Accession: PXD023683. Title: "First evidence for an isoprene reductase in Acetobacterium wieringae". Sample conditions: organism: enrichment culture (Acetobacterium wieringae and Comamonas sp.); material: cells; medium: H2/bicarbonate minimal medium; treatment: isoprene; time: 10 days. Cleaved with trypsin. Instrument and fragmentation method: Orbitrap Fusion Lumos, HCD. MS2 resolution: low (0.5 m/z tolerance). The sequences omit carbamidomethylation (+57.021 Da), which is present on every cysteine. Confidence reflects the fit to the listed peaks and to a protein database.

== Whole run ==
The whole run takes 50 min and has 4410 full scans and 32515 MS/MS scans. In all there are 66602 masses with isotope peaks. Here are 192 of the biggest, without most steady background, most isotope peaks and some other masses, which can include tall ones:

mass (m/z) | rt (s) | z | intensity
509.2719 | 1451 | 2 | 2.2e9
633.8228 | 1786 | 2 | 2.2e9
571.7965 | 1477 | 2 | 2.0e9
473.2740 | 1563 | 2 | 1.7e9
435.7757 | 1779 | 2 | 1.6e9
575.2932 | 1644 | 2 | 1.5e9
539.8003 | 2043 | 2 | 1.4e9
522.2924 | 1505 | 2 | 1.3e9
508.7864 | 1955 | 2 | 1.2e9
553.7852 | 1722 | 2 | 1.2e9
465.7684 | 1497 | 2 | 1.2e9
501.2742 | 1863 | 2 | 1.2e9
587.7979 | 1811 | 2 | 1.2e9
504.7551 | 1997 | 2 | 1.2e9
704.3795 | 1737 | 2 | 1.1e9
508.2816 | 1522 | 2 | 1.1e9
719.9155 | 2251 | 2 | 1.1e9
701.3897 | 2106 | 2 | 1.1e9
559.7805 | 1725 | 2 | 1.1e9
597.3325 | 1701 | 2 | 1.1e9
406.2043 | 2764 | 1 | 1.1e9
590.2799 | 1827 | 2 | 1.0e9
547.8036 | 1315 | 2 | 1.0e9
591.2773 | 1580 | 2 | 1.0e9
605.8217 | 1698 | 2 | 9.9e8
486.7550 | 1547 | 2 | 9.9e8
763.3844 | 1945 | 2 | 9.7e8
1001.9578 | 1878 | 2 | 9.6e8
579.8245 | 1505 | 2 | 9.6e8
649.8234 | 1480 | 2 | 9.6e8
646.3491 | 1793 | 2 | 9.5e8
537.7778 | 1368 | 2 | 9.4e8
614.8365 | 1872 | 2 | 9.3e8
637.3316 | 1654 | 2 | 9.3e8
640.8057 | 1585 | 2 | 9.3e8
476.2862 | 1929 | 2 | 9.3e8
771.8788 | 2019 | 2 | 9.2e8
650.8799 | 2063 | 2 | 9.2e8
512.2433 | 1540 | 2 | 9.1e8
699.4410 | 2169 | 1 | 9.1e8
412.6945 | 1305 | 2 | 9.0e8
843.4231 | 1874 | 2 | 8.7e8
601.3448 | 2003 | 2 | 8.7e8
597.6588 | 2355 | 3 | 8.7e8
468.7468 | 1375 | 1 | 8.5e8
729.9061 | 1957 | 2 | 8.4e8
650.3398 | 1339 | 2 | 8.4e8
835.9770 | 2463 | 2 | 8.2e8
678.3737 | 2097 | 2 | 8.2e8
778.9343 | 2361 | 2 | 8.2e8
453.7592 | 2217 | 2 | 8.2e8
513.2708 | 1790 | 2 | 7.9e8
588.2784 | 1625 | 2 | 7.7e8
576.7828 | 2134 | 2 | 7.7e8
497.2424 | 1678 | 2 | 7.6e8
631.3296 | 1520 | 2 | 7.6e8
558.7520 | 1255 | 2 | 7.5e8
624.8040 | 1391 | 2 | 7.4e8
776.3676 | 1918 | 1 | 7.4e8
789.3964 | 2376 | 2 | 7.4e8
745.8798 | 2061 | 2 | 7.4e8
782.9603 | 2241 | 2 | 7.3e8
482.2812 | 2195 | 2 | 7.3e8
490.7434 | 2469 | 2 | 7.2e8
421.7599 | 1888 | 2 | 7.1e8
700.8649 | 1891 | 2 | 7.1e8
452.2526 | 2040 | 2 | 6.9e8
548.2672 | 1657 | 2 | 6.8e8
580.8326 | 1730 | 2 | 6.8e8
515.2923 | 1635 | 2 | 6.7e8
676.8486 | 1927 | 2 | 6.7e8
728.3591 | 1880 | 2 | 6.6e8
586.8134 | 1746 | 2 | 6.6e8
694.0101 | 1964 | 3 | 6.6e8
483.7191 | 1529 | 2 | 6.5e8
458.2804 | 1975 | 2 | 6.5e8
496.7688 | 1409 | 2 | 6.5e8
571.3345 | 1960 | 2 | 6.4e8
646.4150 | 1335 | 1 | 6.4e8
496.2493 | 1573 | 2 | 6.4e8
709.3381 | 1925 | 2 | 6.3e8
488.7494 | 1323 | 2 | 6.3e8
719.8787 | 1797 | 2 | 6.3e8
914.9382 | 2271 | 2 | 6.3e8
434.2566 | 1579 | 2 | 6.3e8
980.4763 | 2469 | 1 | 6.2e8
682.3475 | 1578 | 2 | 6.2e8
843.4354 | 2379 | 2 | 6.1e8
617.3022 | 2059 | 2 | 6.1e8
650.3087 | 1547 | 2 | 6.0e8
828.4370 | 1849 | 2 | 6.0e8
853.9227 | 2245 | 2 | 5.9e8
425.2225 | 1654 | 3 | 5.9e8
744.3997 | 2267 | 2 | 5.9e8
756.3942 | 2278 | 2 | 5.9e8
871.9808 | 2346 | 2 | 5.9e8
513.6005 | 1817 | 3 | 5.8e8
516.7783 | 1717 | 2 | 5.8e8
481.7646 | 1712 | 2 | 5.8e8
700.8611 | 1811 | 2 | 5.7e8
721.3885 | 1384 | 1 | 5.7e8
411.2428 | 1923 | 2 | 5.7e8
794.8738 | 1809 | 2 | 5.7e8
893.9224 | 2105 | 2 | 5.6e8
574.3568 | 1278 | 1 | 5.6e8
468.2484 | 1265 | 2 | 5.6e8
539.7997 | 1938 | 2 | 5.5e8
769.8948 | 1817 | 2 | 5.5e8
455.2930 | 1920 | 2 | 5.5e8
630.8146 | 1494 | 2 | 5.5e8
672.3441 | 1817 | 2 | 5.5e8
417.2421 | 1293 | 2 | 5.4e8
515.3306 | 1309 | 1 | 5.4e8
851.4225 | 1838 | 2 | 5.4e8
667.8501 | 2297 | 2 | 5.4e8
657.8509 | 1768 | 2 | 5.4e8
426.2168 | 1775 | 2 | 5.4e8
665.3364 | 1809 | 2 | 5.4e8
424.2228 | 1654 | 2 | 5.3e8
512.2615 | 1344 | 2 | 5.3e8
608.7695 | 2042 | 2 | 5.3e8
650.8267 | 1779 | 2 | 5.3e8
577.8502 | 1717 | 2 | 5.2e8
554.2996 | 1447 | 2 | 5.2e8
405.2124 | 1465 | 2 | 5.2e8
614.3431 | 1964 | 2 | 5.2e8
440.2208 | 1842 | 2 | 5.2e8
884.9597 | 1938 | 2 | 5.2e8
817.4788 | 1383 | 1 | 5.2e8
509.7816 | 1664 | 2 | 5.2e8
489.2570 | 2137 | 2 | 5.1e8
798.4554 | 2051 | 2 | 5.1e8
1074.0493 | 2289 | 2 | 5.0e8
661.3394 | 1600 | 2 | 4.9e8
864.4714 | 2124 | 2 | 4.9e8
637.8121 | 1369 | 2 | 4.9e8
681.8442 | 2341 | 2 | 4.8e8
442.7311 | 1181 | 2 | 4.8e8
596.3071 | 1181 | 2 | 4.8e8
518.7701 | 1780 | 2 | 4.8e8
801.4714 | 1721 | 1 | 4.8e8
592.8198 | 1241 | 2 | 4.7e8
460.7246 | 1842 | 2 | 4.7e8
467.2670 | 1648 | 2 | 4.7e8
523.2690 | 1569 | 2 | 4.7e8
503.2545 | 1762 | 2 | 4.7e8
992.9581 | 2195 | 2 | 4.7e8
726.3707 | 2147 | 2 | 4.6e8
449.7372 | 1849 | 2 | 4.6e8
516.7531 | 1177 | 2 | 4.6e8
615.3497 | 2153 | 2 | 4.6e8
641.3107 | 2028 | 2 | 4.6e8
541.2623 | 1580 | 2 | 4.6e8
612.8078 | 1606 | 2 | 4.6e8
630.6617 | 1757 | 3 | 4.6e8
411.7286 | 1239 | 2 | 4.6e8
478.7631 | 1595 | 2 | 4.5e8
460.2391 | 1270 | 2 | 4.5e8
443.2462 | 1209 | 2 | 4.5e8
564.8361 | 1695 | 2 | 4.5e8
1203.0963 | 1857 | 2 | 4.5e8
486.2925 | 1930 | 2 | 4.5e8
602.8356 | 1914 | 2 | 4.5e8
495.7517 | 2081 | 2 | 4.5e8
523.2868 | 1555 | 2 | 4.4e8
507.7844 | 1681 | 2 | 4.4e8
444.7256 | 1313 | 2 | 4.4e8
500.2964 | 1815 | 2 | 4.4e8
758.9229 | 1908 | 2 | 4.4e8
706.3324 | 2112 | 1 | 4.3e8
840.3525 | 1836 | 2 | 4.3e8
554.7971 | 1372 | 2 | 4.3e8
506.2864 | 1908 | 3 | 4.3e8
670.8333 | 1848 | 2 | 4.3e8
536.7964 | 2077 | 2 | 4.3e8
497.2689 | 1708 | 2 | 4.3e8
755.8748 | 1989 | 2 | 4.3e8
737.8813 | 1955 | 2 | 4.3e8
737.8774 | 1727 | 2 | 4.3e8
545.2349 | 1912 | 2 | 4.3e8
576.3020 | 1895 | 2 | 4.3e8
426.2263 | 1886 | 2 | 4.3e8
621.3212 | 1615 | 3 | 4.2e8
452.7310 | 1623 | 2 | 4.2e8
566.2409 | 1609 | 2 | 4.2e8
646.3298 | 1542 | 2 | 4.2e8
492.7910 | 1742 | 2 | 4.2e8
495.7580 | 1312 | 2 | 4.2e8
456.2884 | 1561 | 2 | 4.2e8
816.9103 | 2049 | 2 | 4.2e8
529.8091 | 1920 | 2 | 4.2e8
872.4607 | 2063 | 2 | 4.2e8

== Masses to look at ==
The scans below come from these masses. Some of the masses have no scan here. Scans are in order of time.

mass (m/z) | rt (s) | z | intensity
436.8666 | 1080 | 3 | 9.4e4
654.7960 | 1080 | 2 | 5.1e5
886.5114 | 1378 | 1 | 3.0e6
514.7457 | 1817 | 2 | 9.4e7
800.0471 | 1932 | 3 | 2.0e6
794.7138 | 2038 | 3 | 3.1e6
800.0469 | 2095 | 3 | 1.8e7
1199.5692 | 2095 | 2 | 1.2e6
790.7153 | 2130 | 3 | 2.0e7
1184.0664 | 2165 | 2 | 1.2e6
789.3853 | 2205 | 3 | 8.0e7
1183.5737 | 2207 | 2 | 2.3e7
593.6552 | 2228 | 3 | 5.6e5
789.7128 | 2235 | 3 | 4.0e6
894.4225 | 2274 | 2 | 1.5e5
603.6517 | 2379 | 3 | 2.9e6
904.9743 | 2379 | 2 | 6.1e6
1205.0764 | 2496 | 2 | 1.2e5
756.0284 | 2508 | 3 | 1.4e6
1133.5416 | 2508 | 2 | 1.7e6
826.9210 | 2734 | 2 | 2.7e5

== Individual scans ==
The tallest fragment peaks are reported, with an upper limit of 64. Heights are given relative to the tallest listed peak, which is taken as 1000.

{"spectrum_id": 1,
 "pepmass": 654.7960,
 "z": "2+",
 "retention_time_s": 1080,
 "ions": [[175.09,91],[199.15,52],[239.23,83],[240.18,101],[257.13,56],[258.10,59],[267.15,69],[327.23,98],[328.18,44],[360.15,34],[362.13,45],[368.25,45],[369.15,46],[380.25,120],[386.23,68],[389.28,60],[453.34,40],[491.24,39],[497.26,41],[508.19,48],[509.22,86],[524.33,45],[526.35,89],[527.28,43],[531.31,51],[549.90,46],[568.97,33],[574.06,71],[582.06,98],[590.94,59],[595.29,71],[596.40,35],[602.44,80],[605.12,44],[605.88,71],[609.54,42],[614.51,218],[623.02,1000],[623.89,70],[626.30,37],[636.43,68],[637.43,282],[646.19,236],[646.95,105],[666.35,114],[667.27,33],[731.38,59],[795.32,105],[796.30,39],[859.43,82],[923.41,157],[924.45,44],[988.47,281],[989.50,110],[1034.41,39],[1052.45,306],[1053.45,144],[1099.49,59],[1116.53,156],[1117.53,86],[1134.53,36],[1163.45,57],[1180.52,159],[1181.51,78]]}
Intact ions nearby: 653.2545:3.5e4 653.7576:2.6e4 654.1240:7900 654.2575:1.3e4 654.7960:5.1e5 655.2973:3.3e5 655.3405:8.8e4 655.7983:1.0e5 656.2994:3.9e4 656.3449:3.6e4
Proposed peptide: KQEQEAAM(ox)SDR
How sure: near certain, 99%
Fragment assignments: 175.09 (y1); 524.33 (y4); 595.29 (y5); 666.35 (y6); 795.32 (y7); 923.41 (y8); 1052.45 (y9); 1180.52 (y10); 590.94 (y10^2+); 257.13 (b2); 386.23 (b3); 1134.53 (b10); 360.15 (y3-17); 1034.41 (y9-18); 1163.45 (y10-17); 239.23 (b2-18); 240.18 (b2-17); 368.25 (b3-18); 369.15 (b3-17); 497.26 (b4-17); 626.30 (b5-17); 1116.53 (b10-18); 596.40 (y5 iso1); 667.27 (y6 iso1); 796.30 (y7 iso1); 924.45 (y8 iso1); 1053.45 (y9 iso1); 1117.53 (b10-18 iso1); 1181.51 (y10 iso1)

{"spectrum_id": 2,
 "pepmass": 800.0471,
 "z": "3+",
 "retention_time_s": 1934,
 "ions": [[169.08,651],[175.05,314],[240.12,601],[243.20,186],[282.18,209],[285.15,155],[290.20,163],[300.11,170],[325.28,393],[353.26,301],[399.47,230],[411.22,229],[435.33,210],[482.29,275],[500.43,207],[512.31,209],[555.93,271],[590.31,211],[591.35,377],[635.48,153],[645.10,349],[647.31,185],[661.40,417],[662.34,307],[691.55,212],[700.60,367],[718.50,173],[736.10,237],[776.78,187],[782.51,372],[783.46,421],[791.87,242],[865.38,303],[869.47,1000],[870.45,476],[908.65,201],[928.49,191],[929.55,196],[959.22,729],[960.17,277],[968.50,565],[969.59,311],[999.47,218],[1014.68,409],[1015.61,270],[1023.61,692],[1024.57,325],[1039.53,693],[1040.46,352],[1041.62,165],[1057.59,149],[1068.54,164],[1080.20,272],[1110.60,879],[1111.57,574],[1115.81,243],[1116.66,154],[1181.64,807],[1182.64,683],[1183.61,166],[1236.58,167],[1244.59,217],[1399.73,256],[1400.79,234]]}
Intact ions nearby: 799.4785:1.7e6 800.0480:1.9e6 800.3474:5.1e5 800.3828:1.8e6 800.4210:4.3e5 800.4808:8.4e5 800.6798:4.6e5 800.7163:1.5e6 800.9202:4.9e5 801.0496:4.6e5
Proposed peptide: APAIETSEEAW(diox)AAAVAHANSVDR
How sure: very likely, 90%
Fragment assignments: 175.05 (y1); 290.20 (y2); 590.31 (y5); 661.40 (y6); 869.47 (y8); 435.33 (y8^2+); 968.50 (y9); 1039.53 (y10); 1110.60 (y11); 555.93 (y11^2+); 1181.64 (y12); 591.35 (y12^2+); 1399.73 (y13); 700.60 (y13^2+); 736.10 (y14^2+); 865.38 (y16^2+); 908.65 (y17^2+); 959.22 (y18^2+); 1023.61 (y19^2+); 1080.20 (y20^2+); 1115.81 (y21^2+); 169.08 (b2); 240.12 (b3); 353.26 (b4); 482.29 (b5); 928.49 (b9); 999.47 (b10); 500.43 (b10^2+); 645.10 (b12^2+); 691.55 (y13-18^2+); 870.45 (y8 iso1); 969.59 (y9 iso1); 1040.46 (y10 iso1); 1111.57 (y11 iso1); 1182.64 (y12 iso1); 1400.79 (y13 iso1)

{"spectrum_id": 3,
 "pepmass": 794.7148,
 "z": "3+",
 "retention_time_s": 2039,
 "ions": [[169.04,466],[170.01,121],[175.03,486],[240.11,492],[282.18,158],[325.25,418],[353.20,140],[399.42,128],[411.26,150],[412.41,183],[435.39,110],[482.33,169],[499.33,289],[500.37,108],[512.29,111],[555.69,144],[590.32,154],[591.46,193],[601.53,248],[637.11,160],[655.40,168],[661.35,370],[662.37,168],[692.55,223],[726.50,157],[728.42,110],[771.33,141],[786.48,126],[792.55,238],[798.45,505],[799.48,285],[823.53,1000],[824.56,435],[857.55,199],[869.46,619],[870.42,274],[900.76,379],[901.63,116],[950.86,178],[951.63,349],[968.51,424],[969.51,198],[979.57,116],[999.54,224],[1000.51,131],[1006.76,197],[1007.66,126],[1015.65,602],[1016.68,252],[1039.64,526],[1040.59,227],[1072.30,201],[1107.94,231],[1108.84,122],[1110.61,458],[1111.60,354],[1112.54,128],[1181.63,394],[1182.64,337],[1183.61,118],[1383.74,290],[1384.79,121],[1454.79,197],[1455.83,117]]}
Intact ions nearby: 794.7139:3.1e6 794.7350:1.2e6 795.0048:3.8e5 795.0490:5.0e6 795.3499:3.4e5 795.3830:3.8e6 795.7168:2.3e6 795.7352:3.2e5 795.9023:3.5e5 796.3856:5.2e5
Relative to scan 2, the neutral mass is about 16.00 Da lighter. Shared peaks include that scan's y8, y8^2+, y9, y10, y11, y11^2+, y12 and y12^2+. Shifted by that mass, divided by the ion's charge: scan 2's b12^2+ to 637.11, y13 to 1383.74, y13^2+ to 692.55, y17^2+ to 900.76, y18^2+ to 950.86.
Proposed peptide: APAIETSEEAW(ox)AAAVAHANSVDR
How sure: very likely, 90%
Fragment assignments: 175.03 (y1); 590.32 (y5); 661.35 (y6); 798.45 (y7); 869.46 (y8); 435.39 (y8^2+); 968.51 (y9); 1039.64 (y10); 1110.61 (y11); 555.69 (y11^2+); 1181.63 (y12); 591.46 (y12^2+); 1383.74 (y13); 692.55 (y13^2+); 1454.79 (y14); 792.55 (y15^2+); 900.76 (y17^2+); 950.86 (y18^2+); 1015.65 (y19^2+); 1072.30 (y20^2+); 1107.94 (y21^2+); 169.04 (b2); 240.11 (b3); 353.20 (b4); 482.33 (b5); 999.54 (b10); 601.53 (b11^2+); 637.11 (b12^2+); 325.25 (a4); 771.33 (y22^3+ or a8); 662.37 (y6 iso1); 870.42 (y8 iso1); 969.51 (y9 iso1); 1000.51 (b10 iso1); 1040.59 (y10 iso1); 1111.60 (y11 iso1); 1182.64 (y12 iso1); 1384.79 (y13 iso1); 1455.83 (y14 iso1)

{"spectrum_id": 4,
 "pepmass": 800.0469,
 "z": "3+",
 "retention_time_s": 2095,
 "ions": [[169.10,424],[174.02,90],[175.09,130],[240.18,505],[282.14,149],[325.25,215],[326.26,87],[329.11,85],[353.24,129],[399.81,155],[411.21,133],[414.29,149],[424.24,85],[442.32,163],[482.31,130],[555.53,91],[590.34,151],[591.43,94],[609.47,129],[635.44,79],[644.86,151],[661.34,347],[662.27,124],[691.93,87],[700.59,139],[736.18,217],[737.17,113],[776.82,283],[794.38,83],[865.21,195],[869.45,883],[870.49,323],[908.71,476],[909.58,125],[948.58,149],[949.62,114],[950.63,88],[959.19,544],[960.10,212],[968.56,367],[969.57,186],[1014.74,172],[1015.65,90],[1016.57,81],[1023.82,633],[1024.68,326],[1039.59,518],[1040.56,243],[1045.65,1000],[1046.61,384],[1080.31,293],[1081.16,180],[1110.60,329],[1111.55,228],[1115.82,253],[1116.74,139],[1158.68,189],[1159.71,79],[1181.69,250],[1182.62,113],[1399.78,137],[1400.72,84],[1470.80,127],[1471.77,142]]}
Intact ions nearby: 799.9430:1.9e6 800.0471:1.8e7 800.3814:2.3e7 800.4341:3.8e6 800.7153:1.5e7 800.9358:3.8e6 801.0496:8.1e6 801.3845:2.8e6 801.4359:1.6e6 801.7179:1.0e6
The same precursor as scan 2, but 3 min later. Recurring here: that scan's y13^2+, y14^2+, y16^2+, y17^2+, y18^2+, y19^2+, y20^2+ and y21^2+.
Proposed peptide: APAIETSEEAW(diox)AAAVAHANSVDR
How sure: very likely, 90%
Fragment assignments: 175.09 (y1); 590.34 (y5); 661.34 (y6); 399.81 (y7^2+); 869.45 (y8); 968.56 (y9); 1039.59 (y10); 1110.60 (y11); 1181.69 (y12); 1399.78 (y13); 700.59 (y13^2+); 1470.80 (y14); 736.18 (y14^2+); 865.21 (y16^2+); 908.71 (y17^2+); 959.19 (y18^2+); 1023.82 (y19^2+); 1080.31 (y20^2+); 1115.82 (y21^2+); 169.10 (b2); 240.18 (b3); 353.24 (b4); 482.31 (b5); 609.47 (b11^2+); 644.86 (b12^2+); 325.25 (a4); 794.38 (parent-18^3+); 662.27 (y6 iso1); 870.49 (y8 iso1); 969.57 (y9 iso1); 1040.56 (y10 iso1); 1111.55 (y11 iso1); 1182.62 (y12 iso1); 1400.72 (y13 iso1); 1471.77 (y14 iso1)

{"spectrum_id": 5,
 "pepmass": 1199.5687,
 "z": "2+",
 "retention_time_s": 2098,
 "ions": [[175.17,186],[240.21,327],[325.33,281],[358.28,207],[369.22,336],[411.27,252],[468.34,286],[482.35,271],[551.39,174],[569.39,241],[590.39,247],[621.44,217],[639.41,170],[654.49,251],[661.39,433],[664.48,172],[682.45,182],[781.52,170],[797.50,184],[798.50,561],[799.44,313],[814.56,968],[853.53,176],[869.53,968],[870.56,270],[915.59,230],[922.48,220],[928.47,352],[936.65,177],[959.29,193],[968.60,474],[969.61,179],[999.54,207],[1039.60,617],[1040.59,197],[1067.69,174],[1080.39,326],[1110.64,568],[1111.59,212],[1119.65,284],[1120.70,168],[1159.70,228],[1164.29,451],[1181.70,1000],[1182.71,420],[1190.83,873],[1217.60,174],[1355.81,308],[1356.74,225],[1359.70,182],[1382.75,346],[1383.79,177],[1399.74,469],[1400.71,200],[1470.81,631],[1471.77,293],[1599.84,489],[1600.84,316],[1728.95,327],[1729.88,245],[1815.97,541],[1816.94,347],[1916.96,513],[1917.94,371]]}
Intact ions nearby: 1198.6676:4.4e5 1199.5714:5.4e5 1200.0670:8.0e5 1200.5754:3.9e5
The same neutral mass as scan 2, at another charge, but 3 min later. Recurring here: scan 2's y8, y9, y10, y11, y12, y13, y18^2+ and y20^2+.
Proposed peptide: APAIETSEEAW(diox)AAAVAHANSVDR
How sure: very likely, 90%
Fragment assignments: 175.17 (y1); 590.39 (y5); 661.39 (y6); 798.50 (y7); 869.53 (y8); 968.60 (y9); 1039.60 (y10); 1110.64 (y11); 1181.70 (y12); 1399.74 (y13); 1470.81 (y14); 1599.84 (y15); 1728.95 (y16); 1815.97 (y17); 1916.96 (y18); 959.29 (y18^2+); 1080.39 (y20^2+); 1164.29 (y22^2+); 240.21 (b3); 482.35 (b5); 928.47 (b9); 999.54 (b10); 1217.60 (b11); 1359.70 (b13); 1382.75 (y13-17); 325.33 (a4); 781.52 (b8-18 or y7-17); 1190.83 (parent-18^2+); 870.56 (y8 iso1); 969.61 (y9 iso1); 1040.59 (y10 iso1); 1111.59 (y11 iso1); 1182.71 (y12 iso1); 1383.79 (y13-17 iso1); 1400.71 (y13 iso1); 1471.77 (y14 iso1); 1729.88 (y16 iso1); 1816.94 (y17 iso1); 1917.94 (y18 iso1)

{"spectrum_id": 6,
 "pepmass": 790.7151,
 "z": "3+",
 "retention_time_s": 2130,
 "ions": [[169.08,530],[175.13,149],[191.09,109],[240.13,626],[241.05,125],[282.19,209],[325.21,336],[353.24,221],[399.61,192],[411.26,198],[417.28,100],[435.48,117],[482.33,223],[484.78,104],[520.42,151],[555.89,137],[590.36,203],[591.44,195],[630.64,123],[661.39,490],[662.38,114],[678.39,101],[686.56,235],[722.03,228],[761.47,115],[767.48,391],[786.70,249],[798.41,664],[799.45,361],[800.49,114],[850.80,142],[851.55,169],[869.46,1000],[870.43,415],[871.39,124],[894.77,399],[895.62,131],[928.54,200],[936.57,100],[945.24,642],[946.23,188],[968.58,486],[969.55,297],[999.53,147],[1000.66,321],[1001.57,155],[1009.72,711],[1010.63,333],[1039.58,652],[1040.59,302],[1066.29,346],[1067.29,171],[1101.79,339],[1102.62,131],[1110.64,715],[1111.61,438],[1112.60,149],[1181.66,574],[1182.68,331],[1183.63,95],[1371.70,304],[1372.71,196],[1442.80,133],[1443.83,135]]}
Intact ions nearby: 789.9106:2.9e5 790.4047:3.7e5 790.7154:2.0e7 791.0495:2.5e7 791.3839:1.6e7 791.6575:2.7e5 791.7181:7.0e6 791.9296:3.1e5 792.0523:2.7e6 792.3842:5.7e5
Compared with scan 3, the neutral mass is about 12.00 Da lighter. The peaks in common include scan 3's y7, y8, y8^2+, y9, y10, y11, y11^2+ and y12. Moved by the same mass, divided by the ion's charge: that scan's y13 to 1371.70, y13^2+ to 686.56, y14 to 1442.80, y15^2+ to 786.70, y17^2+ to 894.77.
Proposed peptide: APAIETSEEAW(kyn)AAAVAHANSVDR
How sure: very likely, 90%
Fragment assignments: 175.13 (y1); 590.36 (y5); 661.39 (y6); 798.41 (y7); 869.46 (y8); 435.48 (y8^2+); 968.58 (y9); 484.78 (y9^2+); 1039.58 (y10); 520.42 (y10^2+); 1110.64 (y11); 555.89 (y11^2+); 1181.66 (y12); 1371.70 (y13); 686.56 (y13^2+); 1442.80 (y14); 722.03 (y14^2+); 786.70 (y15^2+); 850.80 (y16^2+); 894.77 (y17^2+); 945.24 (y18^2+); 1009.72 (y19^2+); 1066.29 (y20^2+); 1101.79 (y21^2+); 767.48 (y22^3+); 169.08 (b2); 240.13 (b3); 353.24 (b4); 482.33 (b5); 928.54 (b9); 999.53 (b10); 630.64 (y18^3+ or b12^2+); 662.38 (y6 iso1); 870.43 (y8 iso1); 969.55 (y9 iso1); 1040.59 (y10 iso1); 1111.61 (y11 iso1); 1182.68 (y12 iso1); 1372.71 (y13 iso1); 1443.83 (y14 iso1)

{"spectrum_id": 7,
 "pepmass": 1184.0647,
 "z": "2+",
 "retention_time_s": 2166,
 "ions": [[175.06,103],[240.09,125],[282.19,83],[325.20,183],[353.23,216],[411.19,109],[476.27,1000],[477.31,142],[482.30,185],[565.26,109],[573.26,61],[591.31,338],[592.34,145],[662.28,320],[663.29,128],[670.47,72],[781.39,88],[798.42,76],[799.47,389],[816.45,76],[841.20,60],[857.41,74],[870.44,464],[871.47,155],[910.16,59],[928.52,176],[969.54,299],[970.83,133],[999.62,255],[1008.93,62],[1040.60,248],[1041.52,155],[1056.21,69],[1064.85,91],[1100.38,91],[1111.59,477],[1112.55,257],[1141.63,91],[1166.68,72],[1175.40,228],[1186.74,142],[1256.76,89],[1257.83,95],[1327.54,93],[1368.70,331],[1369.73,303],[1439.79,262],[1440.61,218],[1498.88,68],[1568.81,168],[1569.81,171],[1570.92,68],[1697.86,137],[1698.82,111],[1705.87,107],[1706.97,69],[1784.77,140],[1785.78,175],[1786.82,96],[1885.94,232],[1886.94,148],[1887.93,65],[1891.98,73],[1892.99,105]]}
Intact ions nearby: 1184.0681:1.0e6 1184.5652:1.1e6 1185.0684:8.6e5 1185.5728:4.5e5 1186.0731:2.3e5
Compared with scan 6, the neutral mass is about 3.01 Da lighter. Recurring here: scan 6's b3, b4, b5, b9, b10 and y1. Moved by the same mass, divided by the ion's charge: that scan's y13 to 1368.70, y14 to 1439.79, y20^2+ to 1064.85, y21^2+ to 1100.38.
Proposed peptide: APAIETSEEAWAAAVAHAN(deam)SVDR
How sure: near certain, 98%
Fragment assignments: 175.06 (y1); 476.27 (y4); 591.31 (y5); 662.28 (y6); 870.44 (y8); 969.54 (y9); 1040.60 (y10); 1111.59 (y11); 1368.70 (y13); 1439.79 (y14); 1697.86 (y16); 1784.77 (y17); 1885.94 (y18); 1064.85 (y20^2+); 1100.38 (y21^2+); 240.09 (b3); 353.23 (b4); 482.30 (b5); 670.47 (b7); 928.52 (b9); 999.62 (b10); 1256.76 (b12); 1327.54 (b13); 1705.87 (b17); 1891.98 (b19); 573.26 (y5-18); 565.26 (b6-18); 325.20 (a4); 781.39 (b8-18 or y7-18); 799.47 (y7 or b8); 1568.81 (y15 or b16); 1175.40 (parent-18^2+); 477.31 (y4 iso1); 592.34 (y5 iso1); 663.29 (y6 iso1); 871.47 (y8 iso1); 1041.52 (y10 iso1); 1112.55 (y11 iso1); 1369.73 (y13 iso1); 1440.61 (y14 iso1); 1698.82 (y16 iso1); 1706.97 (b17 iso1); 1785.78 (y17 iso1); 1886.94 (y18 iso1); 1892.99 (b19 iso1)

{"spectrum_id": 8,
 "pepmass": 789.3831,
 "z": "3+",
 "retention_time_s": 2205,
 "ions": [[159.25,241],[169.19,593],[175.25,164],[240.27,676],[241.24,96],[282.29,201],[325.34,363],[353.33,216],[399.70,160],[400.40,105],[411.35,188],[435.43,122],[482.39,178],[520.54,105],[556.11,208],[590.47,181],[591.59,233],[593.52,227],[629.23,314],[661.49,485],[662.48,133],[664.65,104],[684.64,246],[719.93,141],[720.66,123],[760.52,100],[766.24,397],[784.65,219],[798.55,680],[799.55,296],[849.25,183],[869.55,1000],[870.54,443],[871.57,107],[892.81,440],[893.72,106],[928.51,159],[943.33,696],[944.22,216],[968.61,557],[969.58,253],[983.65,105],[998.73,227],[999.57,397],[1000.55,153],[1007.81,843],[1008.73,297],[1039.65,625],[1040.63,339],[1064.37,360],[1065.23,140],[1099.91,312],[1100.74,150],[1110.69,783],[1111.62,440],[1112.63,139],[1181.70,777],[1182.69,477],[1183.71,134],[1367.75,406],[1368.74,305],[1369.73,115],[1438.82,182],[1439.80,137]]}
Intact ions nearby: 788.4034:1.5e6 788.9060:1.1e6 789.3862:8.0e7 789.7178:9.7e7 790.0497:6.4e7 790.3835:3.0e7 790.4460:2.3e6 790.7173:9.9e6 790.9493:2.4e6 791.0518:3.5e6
Relative to scan 7, the neutral mass is about 0.99 Da lighter. The peaks in common include scan 7's b3, b4, b5, b9, b10, y1, y20^2+ and y21^2+.
Proposed peptide: APAIETSEEAWAAAVAHANSVDR
How sure: near certain, 99%
Fragment assignments: 175.25 (y1); 590.47 (y5); 661.49 (y6); 798.55 (y7); 869.55 (y8); 435.43 (y8^2+); 968.61 (y9); 1039.65 (y10); 520.54 (y10^2+); 1110.69 (y11); 556.11 (y11^2+); 1181.70 (y12); 591.59 (y12^2+); 1367.75 (y13); 684.64 (y13^2+); 1438.82 (y14); 719.93 (y14^2+); 784.65 (y15^2+); 849.25 (y16^2+); 892.81 (y17^2+); 943.33 (y18^2+); 1007.81 (y19^2+); 1064.37 (y20^2+); 1099.91 (y21^2+); 169.19 (b2); 240.27 (b3); 353.33 (b4); 482.39 (b5); 928.51 (b9); 999.57 (b10); 593.52 (b11^2+); 664.65 (b13^2+); 998.73 (y19-18^2+); 325.34 (a4); 629.23 (b12^2+ or y18^3+); 159.25 (imm W); 662.48 (y6 iso1); 870.54 (y8 iso1); 969.58 (y9 iso1); 1000.55 (b10 iso1); 1040.63 (y10 iso1); 1111.62 (y11 iso1); 1182.69 (y12 iso1); 1368.74 (y13 iso1); 1439.80 (y14 iso1)

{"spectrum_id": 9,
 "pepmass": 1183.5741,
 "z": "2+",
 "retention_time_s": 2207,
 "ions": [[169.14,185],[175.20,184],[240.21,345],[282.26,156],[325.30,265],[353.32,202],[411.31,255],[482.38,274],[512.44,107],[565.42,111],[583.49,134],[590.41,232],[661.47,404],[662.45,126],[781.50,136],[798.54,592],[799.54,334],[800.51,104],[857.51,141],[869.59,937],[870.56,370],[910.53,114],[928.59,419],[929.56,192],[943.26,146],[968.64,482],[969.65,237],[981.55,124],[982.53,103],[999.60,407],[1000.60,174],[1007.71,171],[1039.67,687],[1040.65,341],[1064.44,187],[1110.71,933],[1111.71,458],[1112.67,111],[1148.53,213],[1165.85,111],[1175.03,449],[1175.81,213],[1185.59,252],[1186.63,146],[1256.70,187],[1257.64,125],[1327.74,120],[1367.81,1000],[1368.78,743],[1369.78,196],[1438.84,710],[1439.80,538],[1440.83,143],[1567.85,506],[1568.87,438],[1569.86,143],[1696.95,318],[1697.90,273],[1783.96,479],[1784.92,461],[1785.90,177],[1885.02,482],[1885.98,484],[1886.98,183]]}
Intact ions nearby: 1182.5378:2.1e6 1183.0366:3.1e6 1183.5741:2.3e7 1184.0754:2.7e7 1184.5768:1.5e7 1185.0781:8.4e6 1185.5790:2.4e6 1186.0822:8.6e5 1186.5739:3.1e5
Same neutral mass as scan 8, at another charge and at about the same time. The peaks in common include scan 8's y9, y10, y11, y13, y14, y18^2+, y19^2+ and y20^2+.
Proposed peptide: APAIETSEEAWAAAVAHANSVDR
How sure: near certain, 99%
Fragment assignments: 175.20 (y1); 590.41 (y5); 661.47 (y6); 798.54 (y7); 869.59 (y8); 968.64 (y9); 1039.67 (y10); 1110.71 (y11); 1367.81 (y13); 1438.84 (y14); 1567.85 (y15); 1696.95 (y16); 1783.96 (y17); 1885.02 (y18); 943.26 (y18^2+); 1007.71 (y19^2+); 1064.44 (y20^2+); 1148.53 (y22^2+); 169.14 (b2); 240.21 (b3); 353.32 (b4); 482.38 (b5); 583.49 (b6); 928.59 (b9); 999.60 (b10); 1185.59 (b11); 1256.70 (b12); 1327.74 (b13); 565.42 (b6-18); 910.53 (b9-18); 981.55 (b10-18); 325.30 (a4); 781.50 (b8-18 or y7-17); 1175.03 (parent-18^2+); 662.45 (y6 iso1); 870.56 (y8 iso1); 929.56 (b9 iso1); 969.65 (y9 iso1); 1000.60 (b10 iso1); 1040.65 (y10 iso1); 1111.71 (y11 iso1); 1186.63 (b11 iso1); 1257.64 (b12 iso1); 1368.78 (y13 iso1); 1439.80 (y14 iso1); 1697.90 (y16 iso1); 1784.92 (y17 iso1); 1885.98 (y18 iso1)

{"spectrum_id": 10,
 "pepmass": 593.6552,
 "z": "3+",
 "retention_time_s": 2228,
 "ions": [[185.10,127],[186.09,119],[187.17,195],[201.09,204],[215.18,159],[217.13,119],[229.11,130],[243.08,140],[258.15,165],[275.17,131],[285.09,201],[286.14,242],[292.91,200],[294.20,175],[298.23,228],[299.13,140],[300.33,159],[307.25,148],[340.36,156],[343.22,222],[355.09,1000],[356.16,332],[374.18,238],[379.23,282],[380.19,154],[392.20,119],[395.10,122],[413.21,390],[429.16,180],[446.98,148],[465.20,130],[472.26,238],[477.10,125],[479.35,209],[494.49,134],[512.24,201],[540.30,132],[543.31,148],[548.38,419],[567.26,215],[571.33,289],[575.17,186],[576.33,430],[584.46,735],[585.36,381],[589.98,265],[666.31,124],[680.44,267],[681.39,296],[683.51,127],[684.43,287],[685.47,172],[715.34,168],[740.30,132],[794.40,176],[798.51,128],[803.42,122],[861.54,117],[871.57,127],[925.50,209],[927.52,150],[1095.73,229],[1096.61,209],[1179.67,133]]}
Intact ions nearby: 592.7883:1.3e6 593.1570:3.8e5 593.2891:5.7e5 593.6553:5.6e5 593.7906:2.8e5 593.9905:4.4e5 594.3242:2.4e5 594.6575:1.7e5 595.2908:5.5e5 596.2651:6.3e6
Proposed peptide: GDLGVEIPAEDVPLVQK
How sure: near certain, 99%
Fragment assignments: 275.17 (y2); 374.18 (y3); 584.46 (y5); 292.91 (y5^2+); 683.51 (y6); 798.51 (y7); 927.52 (y8); 1095.73 (y10); 548.38 (y10^2+); 861.54 (y16^2+); 286.14 (b3); 343.22 (b4); 571.33 (b6); 684.43 (b7); 543.31 (a6); 258.15 (a3 or y2-17)

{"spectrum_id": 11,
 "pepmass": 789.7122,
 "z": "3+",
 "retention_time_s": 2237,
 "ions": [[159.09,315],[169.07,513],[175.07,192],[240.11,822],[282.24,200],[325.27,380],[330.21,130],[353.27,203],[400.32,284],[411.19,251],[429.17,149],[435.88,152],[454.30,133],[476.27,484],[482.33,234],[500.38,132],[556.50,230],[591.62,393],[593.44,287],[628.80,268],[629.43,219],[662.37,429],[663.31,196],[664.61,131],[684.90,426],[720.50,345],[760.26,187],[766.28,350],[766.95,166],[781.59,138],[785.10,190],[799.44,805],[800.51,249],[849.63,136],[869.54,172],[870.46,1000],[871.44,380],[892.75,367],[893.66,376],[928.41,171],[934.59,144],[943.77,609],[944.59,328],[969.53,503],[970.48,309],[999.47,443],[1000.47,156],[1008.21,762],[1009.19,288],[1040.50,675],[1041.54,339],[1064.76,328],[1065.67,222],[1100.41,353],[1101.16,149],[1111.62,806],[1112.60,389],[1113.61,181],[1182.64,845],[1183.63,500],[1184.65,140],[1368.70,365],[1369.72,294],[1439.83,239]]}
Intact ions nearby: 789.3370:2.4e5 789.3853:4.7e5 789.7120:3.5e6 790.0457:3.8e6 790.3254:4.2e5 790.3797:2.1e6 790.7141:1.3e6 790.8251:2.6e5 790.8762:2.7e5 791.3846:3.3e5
Same neutral mass as scan 7, at another charge. Recurring here: scan 7's y8, y9, y10, y11, y13, y14, y20^2+ and y21^2+.
Proposed peptide: APAIETSEEAWAAAVAHAN(deam)SVDR
How sure: near certain, 98%
Fragment assignments: 175.07 (y1); 476.27 (y4); 662.37 (y6); 870.46 (y8); 435.88 (y8^2+); 969.53 (y9); 1040.50 (y10); 1111.62 (y11); 556.50 (y11^2+); 1182.64 (y12); 591.62 (y12^2+); 1368.70 (y13); 684.90 (y13^2+); 1439.83 (y14); 720.50 (y14^2+); 849.63 (y16^2+); 892.75 (y17^2+); 943.77 (y18^2+); 1008.21 (y19^2+); 1064.76 (y20^2+); 1100.41 (y21^2+); 766.28 (y22^3+); 169.07 (b2); 240.11 (b3); 353.27 (b4); 482.33 (b5); 928.41 (b9); 999.47 (b10); 500.38 (b10^2+); 593.44 (b11^2+); 628.80 (b12^2+); 664.61 (b13^2+); 934.59 (y18-18^2+); 454.30 (a5); 400.32 (y7^2+ or b8^2+); 785.10 (y15^2+ or b16^2+); 799.44 (y7 or b8); 159.09 (imm W); 663.31 (y6 iso1); 871.44 (y8 iso1); 970.48 (y9 iso1); 1000.47 (b10 iso1); 1041.54 (y10 iso1); 1112.60 (y11 iso1); 1183.63 (y12 iso1); 1369.72 (y13 iso1)

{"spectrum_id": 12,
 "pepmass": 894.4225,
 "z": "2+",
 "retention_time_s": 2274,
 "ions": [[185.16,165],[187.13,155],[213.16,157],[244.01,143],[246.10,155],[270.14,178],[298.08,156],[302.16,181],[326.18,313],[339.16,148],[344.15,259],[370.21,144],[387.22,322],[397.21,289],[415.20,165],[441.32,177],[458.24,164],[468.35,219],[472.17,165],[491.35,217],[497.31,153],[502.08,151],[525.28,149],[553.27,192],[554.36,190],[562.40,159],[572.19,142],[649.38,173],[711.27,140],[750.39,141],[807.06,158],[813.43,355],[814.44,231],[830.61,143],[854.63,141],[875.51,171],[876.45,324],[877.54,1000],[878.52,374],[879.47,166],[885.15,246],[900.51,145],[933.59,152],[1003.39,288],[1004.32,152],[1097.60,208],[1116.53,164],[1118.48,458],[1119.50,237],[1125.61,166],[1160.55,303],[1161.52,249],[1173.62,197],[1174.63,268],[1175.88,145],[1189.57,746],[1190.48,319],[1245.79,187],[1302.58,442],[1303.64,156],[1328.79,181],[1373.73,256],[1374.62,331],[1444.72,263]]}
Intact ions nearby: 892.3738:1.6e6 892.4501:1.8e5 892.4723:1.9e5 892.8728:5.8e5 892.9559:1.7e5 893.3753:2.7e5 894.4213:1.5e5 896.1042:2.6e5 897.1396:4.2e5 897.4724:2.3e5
Proposed peptide: no confident match

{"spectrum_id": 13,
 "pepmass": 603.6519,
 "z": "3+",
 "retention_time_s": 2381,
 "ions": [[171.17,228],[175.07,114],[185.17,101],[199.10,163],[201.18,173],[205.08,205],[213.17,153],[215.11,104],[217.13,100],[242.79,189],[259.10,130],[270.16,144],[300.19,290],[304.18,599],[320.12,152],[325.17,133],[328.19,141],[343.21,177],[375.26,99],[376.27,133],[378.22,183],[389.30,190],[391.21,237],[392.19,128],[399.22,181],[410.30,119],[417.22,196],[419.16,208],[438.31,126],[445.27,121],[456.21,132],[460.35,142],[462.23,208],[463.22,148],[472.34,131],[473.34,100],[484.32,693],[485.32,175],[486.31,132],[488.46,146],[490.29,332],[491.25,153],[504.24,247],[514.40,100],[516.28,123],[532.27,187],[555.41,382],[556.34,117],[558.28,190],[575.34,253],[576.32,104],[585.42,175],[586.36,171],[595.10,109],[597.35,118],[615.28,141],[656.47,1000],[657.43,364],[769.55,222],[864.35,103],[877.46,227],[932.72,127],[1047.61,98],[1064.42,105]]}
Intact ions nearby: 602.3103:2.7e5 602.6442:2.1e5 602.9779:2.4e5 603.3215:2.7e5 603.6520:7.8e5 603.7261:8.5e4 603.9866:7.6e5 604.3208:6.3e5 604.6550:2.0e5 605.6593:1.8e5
Proposed peptide: VVESEAFDYLTAPIVR
How sure: near certain, 99%
Fragment assignments: 175.07 (y1); 484.32 (y4); 242.79 (y4^2+); 555.41 (y5); 656.47 (y6); 769.55 (y7); 932.72 (y8); 1047.61 (y9); 199.10 (b2); 328.19 (b3); 615.28 (b6); 877.46 (b8); 597.35 (b6-18); 171.17 (a2); 300.19 (a3); 485.32 (y4 iso1); 556.34 (y5 iso1); 657.43 (y6 iso1)

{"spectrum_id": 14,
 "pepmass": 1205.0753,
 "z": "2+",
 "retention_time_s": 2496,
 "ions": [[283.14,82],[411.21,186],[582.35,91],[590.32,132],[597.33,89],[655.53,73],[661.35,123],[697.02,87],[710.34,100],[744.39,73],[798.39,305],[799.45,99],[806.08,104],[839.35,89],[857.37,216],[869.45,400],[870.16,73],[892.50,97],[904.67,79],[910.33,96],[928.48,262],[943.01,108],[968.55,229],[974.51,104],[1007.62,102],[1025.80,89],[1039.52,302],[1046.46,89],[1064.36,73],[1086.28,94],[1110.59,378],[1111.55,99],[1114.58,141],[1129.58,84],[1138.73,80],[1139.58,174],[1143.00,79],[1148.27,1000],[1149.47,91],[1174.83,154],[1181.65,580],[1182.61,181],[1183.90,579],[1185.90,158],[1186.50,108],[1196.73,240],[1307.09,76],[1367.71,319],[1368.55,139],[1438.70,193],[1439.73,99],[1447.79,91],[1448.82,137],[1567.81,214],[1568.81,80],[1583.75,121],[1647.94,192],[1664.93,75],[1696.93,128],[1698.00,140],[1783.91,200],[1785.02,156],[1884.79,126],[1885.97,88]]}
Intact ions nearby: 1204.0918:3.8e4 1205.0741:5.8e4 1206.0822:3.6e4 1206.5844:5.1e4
Against scan 9, the neutral mass is about 43.00 Da heavier. The peaks in common include scan 9's y15, y16, y17, y18, y18^2+, y19^2+, y20^2+ and y22^2+. Shifted by that mass: that scan's b3 to 283.14.
Proposed peptide: (carb)-APAIETSEEAWAAAVAHANSVDR
How sure: toss-up, 55%
Fragment assignments: 590.32 (y5); 661.35 (y6); 798.39 (y7); 869.45 (y8); 968.55 (y9); 1039.52 (y10); 1110.59 (y11); 1181.65 (y12); 1367.71 (y13); 1438.70 (y14); 1567.81 (y15); 1696.93 (y16); 1783.91 (y17); 892.50 (y17^2+); 1884.79 (y18); 943.01 (y18^2+); 1007.62 (y19^2+); 1064.36 (y20^2+); 1148.27 (y22^2+); 283.14 (b3); 582.35 (y12-18^2+); 1583.75 (a16); 799.45 (y7 iso1); 1111.55 (y11 iso1); 1182.61 (y12 iso1); 1368.55 (y13 iso1); 1439.73 (y14 iso1); 1568.81 (y15 iso1); 1698.00 (y16 iso1); 1785.02 (y17 iso1); 1885.97 (y18 iso1)

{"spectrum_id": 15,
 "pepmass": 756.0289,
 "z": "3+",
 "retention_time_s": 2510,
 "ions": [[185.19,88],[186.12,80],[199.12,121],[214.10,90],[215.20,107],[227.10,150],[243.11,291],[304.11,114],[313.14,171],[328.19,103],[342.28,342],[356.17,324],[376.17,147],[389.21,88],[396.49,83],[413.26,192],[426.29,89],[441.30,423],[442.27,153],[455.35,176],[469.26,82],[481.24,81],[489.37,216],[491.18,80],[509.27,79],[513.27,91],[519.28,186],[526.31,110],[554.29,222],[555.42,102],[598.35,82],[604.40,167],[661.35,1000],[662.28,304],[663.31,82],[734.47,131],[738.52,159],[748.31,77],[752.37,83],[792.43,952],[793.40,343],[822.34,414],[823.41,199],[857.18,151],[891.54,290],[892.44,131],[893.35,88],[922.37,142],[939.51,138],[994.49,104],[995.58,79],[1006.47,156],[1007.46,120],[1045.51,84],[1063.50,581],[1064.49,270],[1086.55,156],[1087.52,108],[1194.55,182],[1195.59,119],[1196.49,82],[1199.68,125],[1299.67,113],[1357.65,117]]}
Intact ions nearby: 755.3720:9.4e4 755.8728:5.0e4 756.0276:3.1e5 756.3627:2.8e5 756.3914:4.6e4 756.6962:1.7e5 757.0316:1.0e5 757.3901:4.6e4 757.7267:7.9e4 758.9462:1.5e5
Proposed peptide: LEVVIPEEYMGDVMGDINSR
How sure: near certain, 99%
Fragment assignments: 376.17 (y3); 489.37 (y4); 604.40 (y5); 661.35 (y6); 792.43 (y7); 1006.47 (y9); 1063.50 (y10); 1194.55 (y11); 1357.65 (y12); 857.18 (y15^2+); 243.11 (b2); 342.28 (b3); 441.30 (b4); 554.29 (b5); 1045.51 (y10-18); 215.20 (a2); 413.26 (a4); 891.54 (y8 or b8-18); 442.27 (b4 iso1); 555.42 (b5 iso1); 662.28 (y6 iso1); 793.40 (y7 iso1); 1007.46 (y9 iso1); 1064.49 (y10 iso1); 1195.59 (y11 iso1)

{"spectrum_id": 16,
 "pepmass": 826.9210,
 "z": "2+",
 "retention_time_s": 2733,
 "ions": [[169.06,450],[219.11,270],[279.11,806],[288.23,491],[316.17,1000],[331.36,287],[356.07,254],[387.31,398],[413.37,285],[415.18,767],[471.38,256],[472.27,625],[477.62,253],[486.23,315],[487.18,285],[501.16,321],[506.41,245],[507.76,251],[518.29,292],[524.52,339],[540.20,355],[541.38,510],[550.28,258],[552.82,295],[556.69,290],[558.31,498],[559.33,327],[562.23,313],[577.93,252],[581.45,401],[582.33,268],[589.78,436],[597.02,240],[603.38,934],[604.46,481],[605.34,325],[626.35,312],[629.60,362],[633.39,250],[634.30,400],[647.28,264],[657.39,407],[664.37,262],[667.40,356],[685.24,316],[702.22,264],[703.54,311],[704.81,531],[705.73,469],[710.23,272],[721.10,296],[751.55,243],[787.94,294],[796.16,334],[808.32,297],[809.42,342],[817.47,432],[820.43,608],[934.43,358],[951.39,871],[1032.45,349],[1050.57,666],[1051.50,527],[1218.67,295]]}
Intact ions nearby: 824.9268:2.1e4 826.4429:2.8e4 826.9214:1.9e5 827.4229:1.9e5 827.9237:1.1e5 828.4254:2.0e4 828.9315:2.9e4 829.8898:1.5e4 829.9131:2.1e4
Proposed peptide: VADTNGVYMVPAFVGL
How sure: near certain, 99%
Fragment assignments: 288.23 (y3); 506.41 (y5); 603.38 (y6); 387.31 (b4); 501.16 (b5); 558.31 (b6); 657.39 (b7); 820.43 (b8); 951.39 (b9); 1050.57 (b10); 1218.67 (b12); 604.46 (y6 iso1); 1051.50 (b10 iso1)

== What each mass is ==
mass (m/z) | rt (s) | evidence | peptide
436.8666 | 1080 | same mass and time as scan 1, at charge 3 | KQEQEAAM(ox)SDR
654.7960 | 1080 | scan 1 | KQEQEAAM(ox)SDR
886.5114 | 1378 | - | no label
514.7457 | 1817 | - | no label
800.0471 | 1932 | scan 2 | APAIETSEEAW(diox)AAAVAHANSVDR
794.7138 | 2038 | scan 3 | APAIETSEEAW(ox)AAAVAHANSVDR
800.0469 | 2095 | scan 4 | APAIETSEEAW(diox)AAAVAHANSVDR
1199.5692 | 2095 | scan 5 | APAIETSEEAW(diox)AAAVAHANSVDR
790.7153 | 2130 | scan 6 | APAIETSEEAW(kyn)AAAVAHANSVDR
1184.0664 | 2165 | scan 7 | APAIETSEEAWAAAVAHAN(deam)SVDR
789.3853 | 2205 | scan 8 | APAIETSEEAWAAAVAHANSVDR
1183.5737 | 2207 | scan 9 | APAIETSEEAWAAAVAHANSVDR
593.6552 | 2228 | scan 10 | GDLGVEIPAEDVPLVQK
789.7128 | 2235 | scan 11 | APAIETSEEAWAAAVAHAN(deam)SVDR
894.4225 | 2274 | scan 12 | no label
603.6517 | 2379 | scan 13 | VVESEAFDYLTAPIVR
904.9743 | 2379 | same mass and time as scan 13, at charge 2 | VVESEAFDYLTAPIVR
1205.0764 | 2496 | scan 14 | (carb)-APAIETSEEAWAAAVAHANSVDR (uncertain)
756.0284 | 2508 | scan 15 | LEVVIPEEYMGDVMGDINSR
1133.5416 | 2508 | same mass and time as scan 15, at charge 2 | LEVVIPEEYMGDVMGDINSR
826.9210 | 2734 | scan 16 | VADTNGVYMVPAFVGL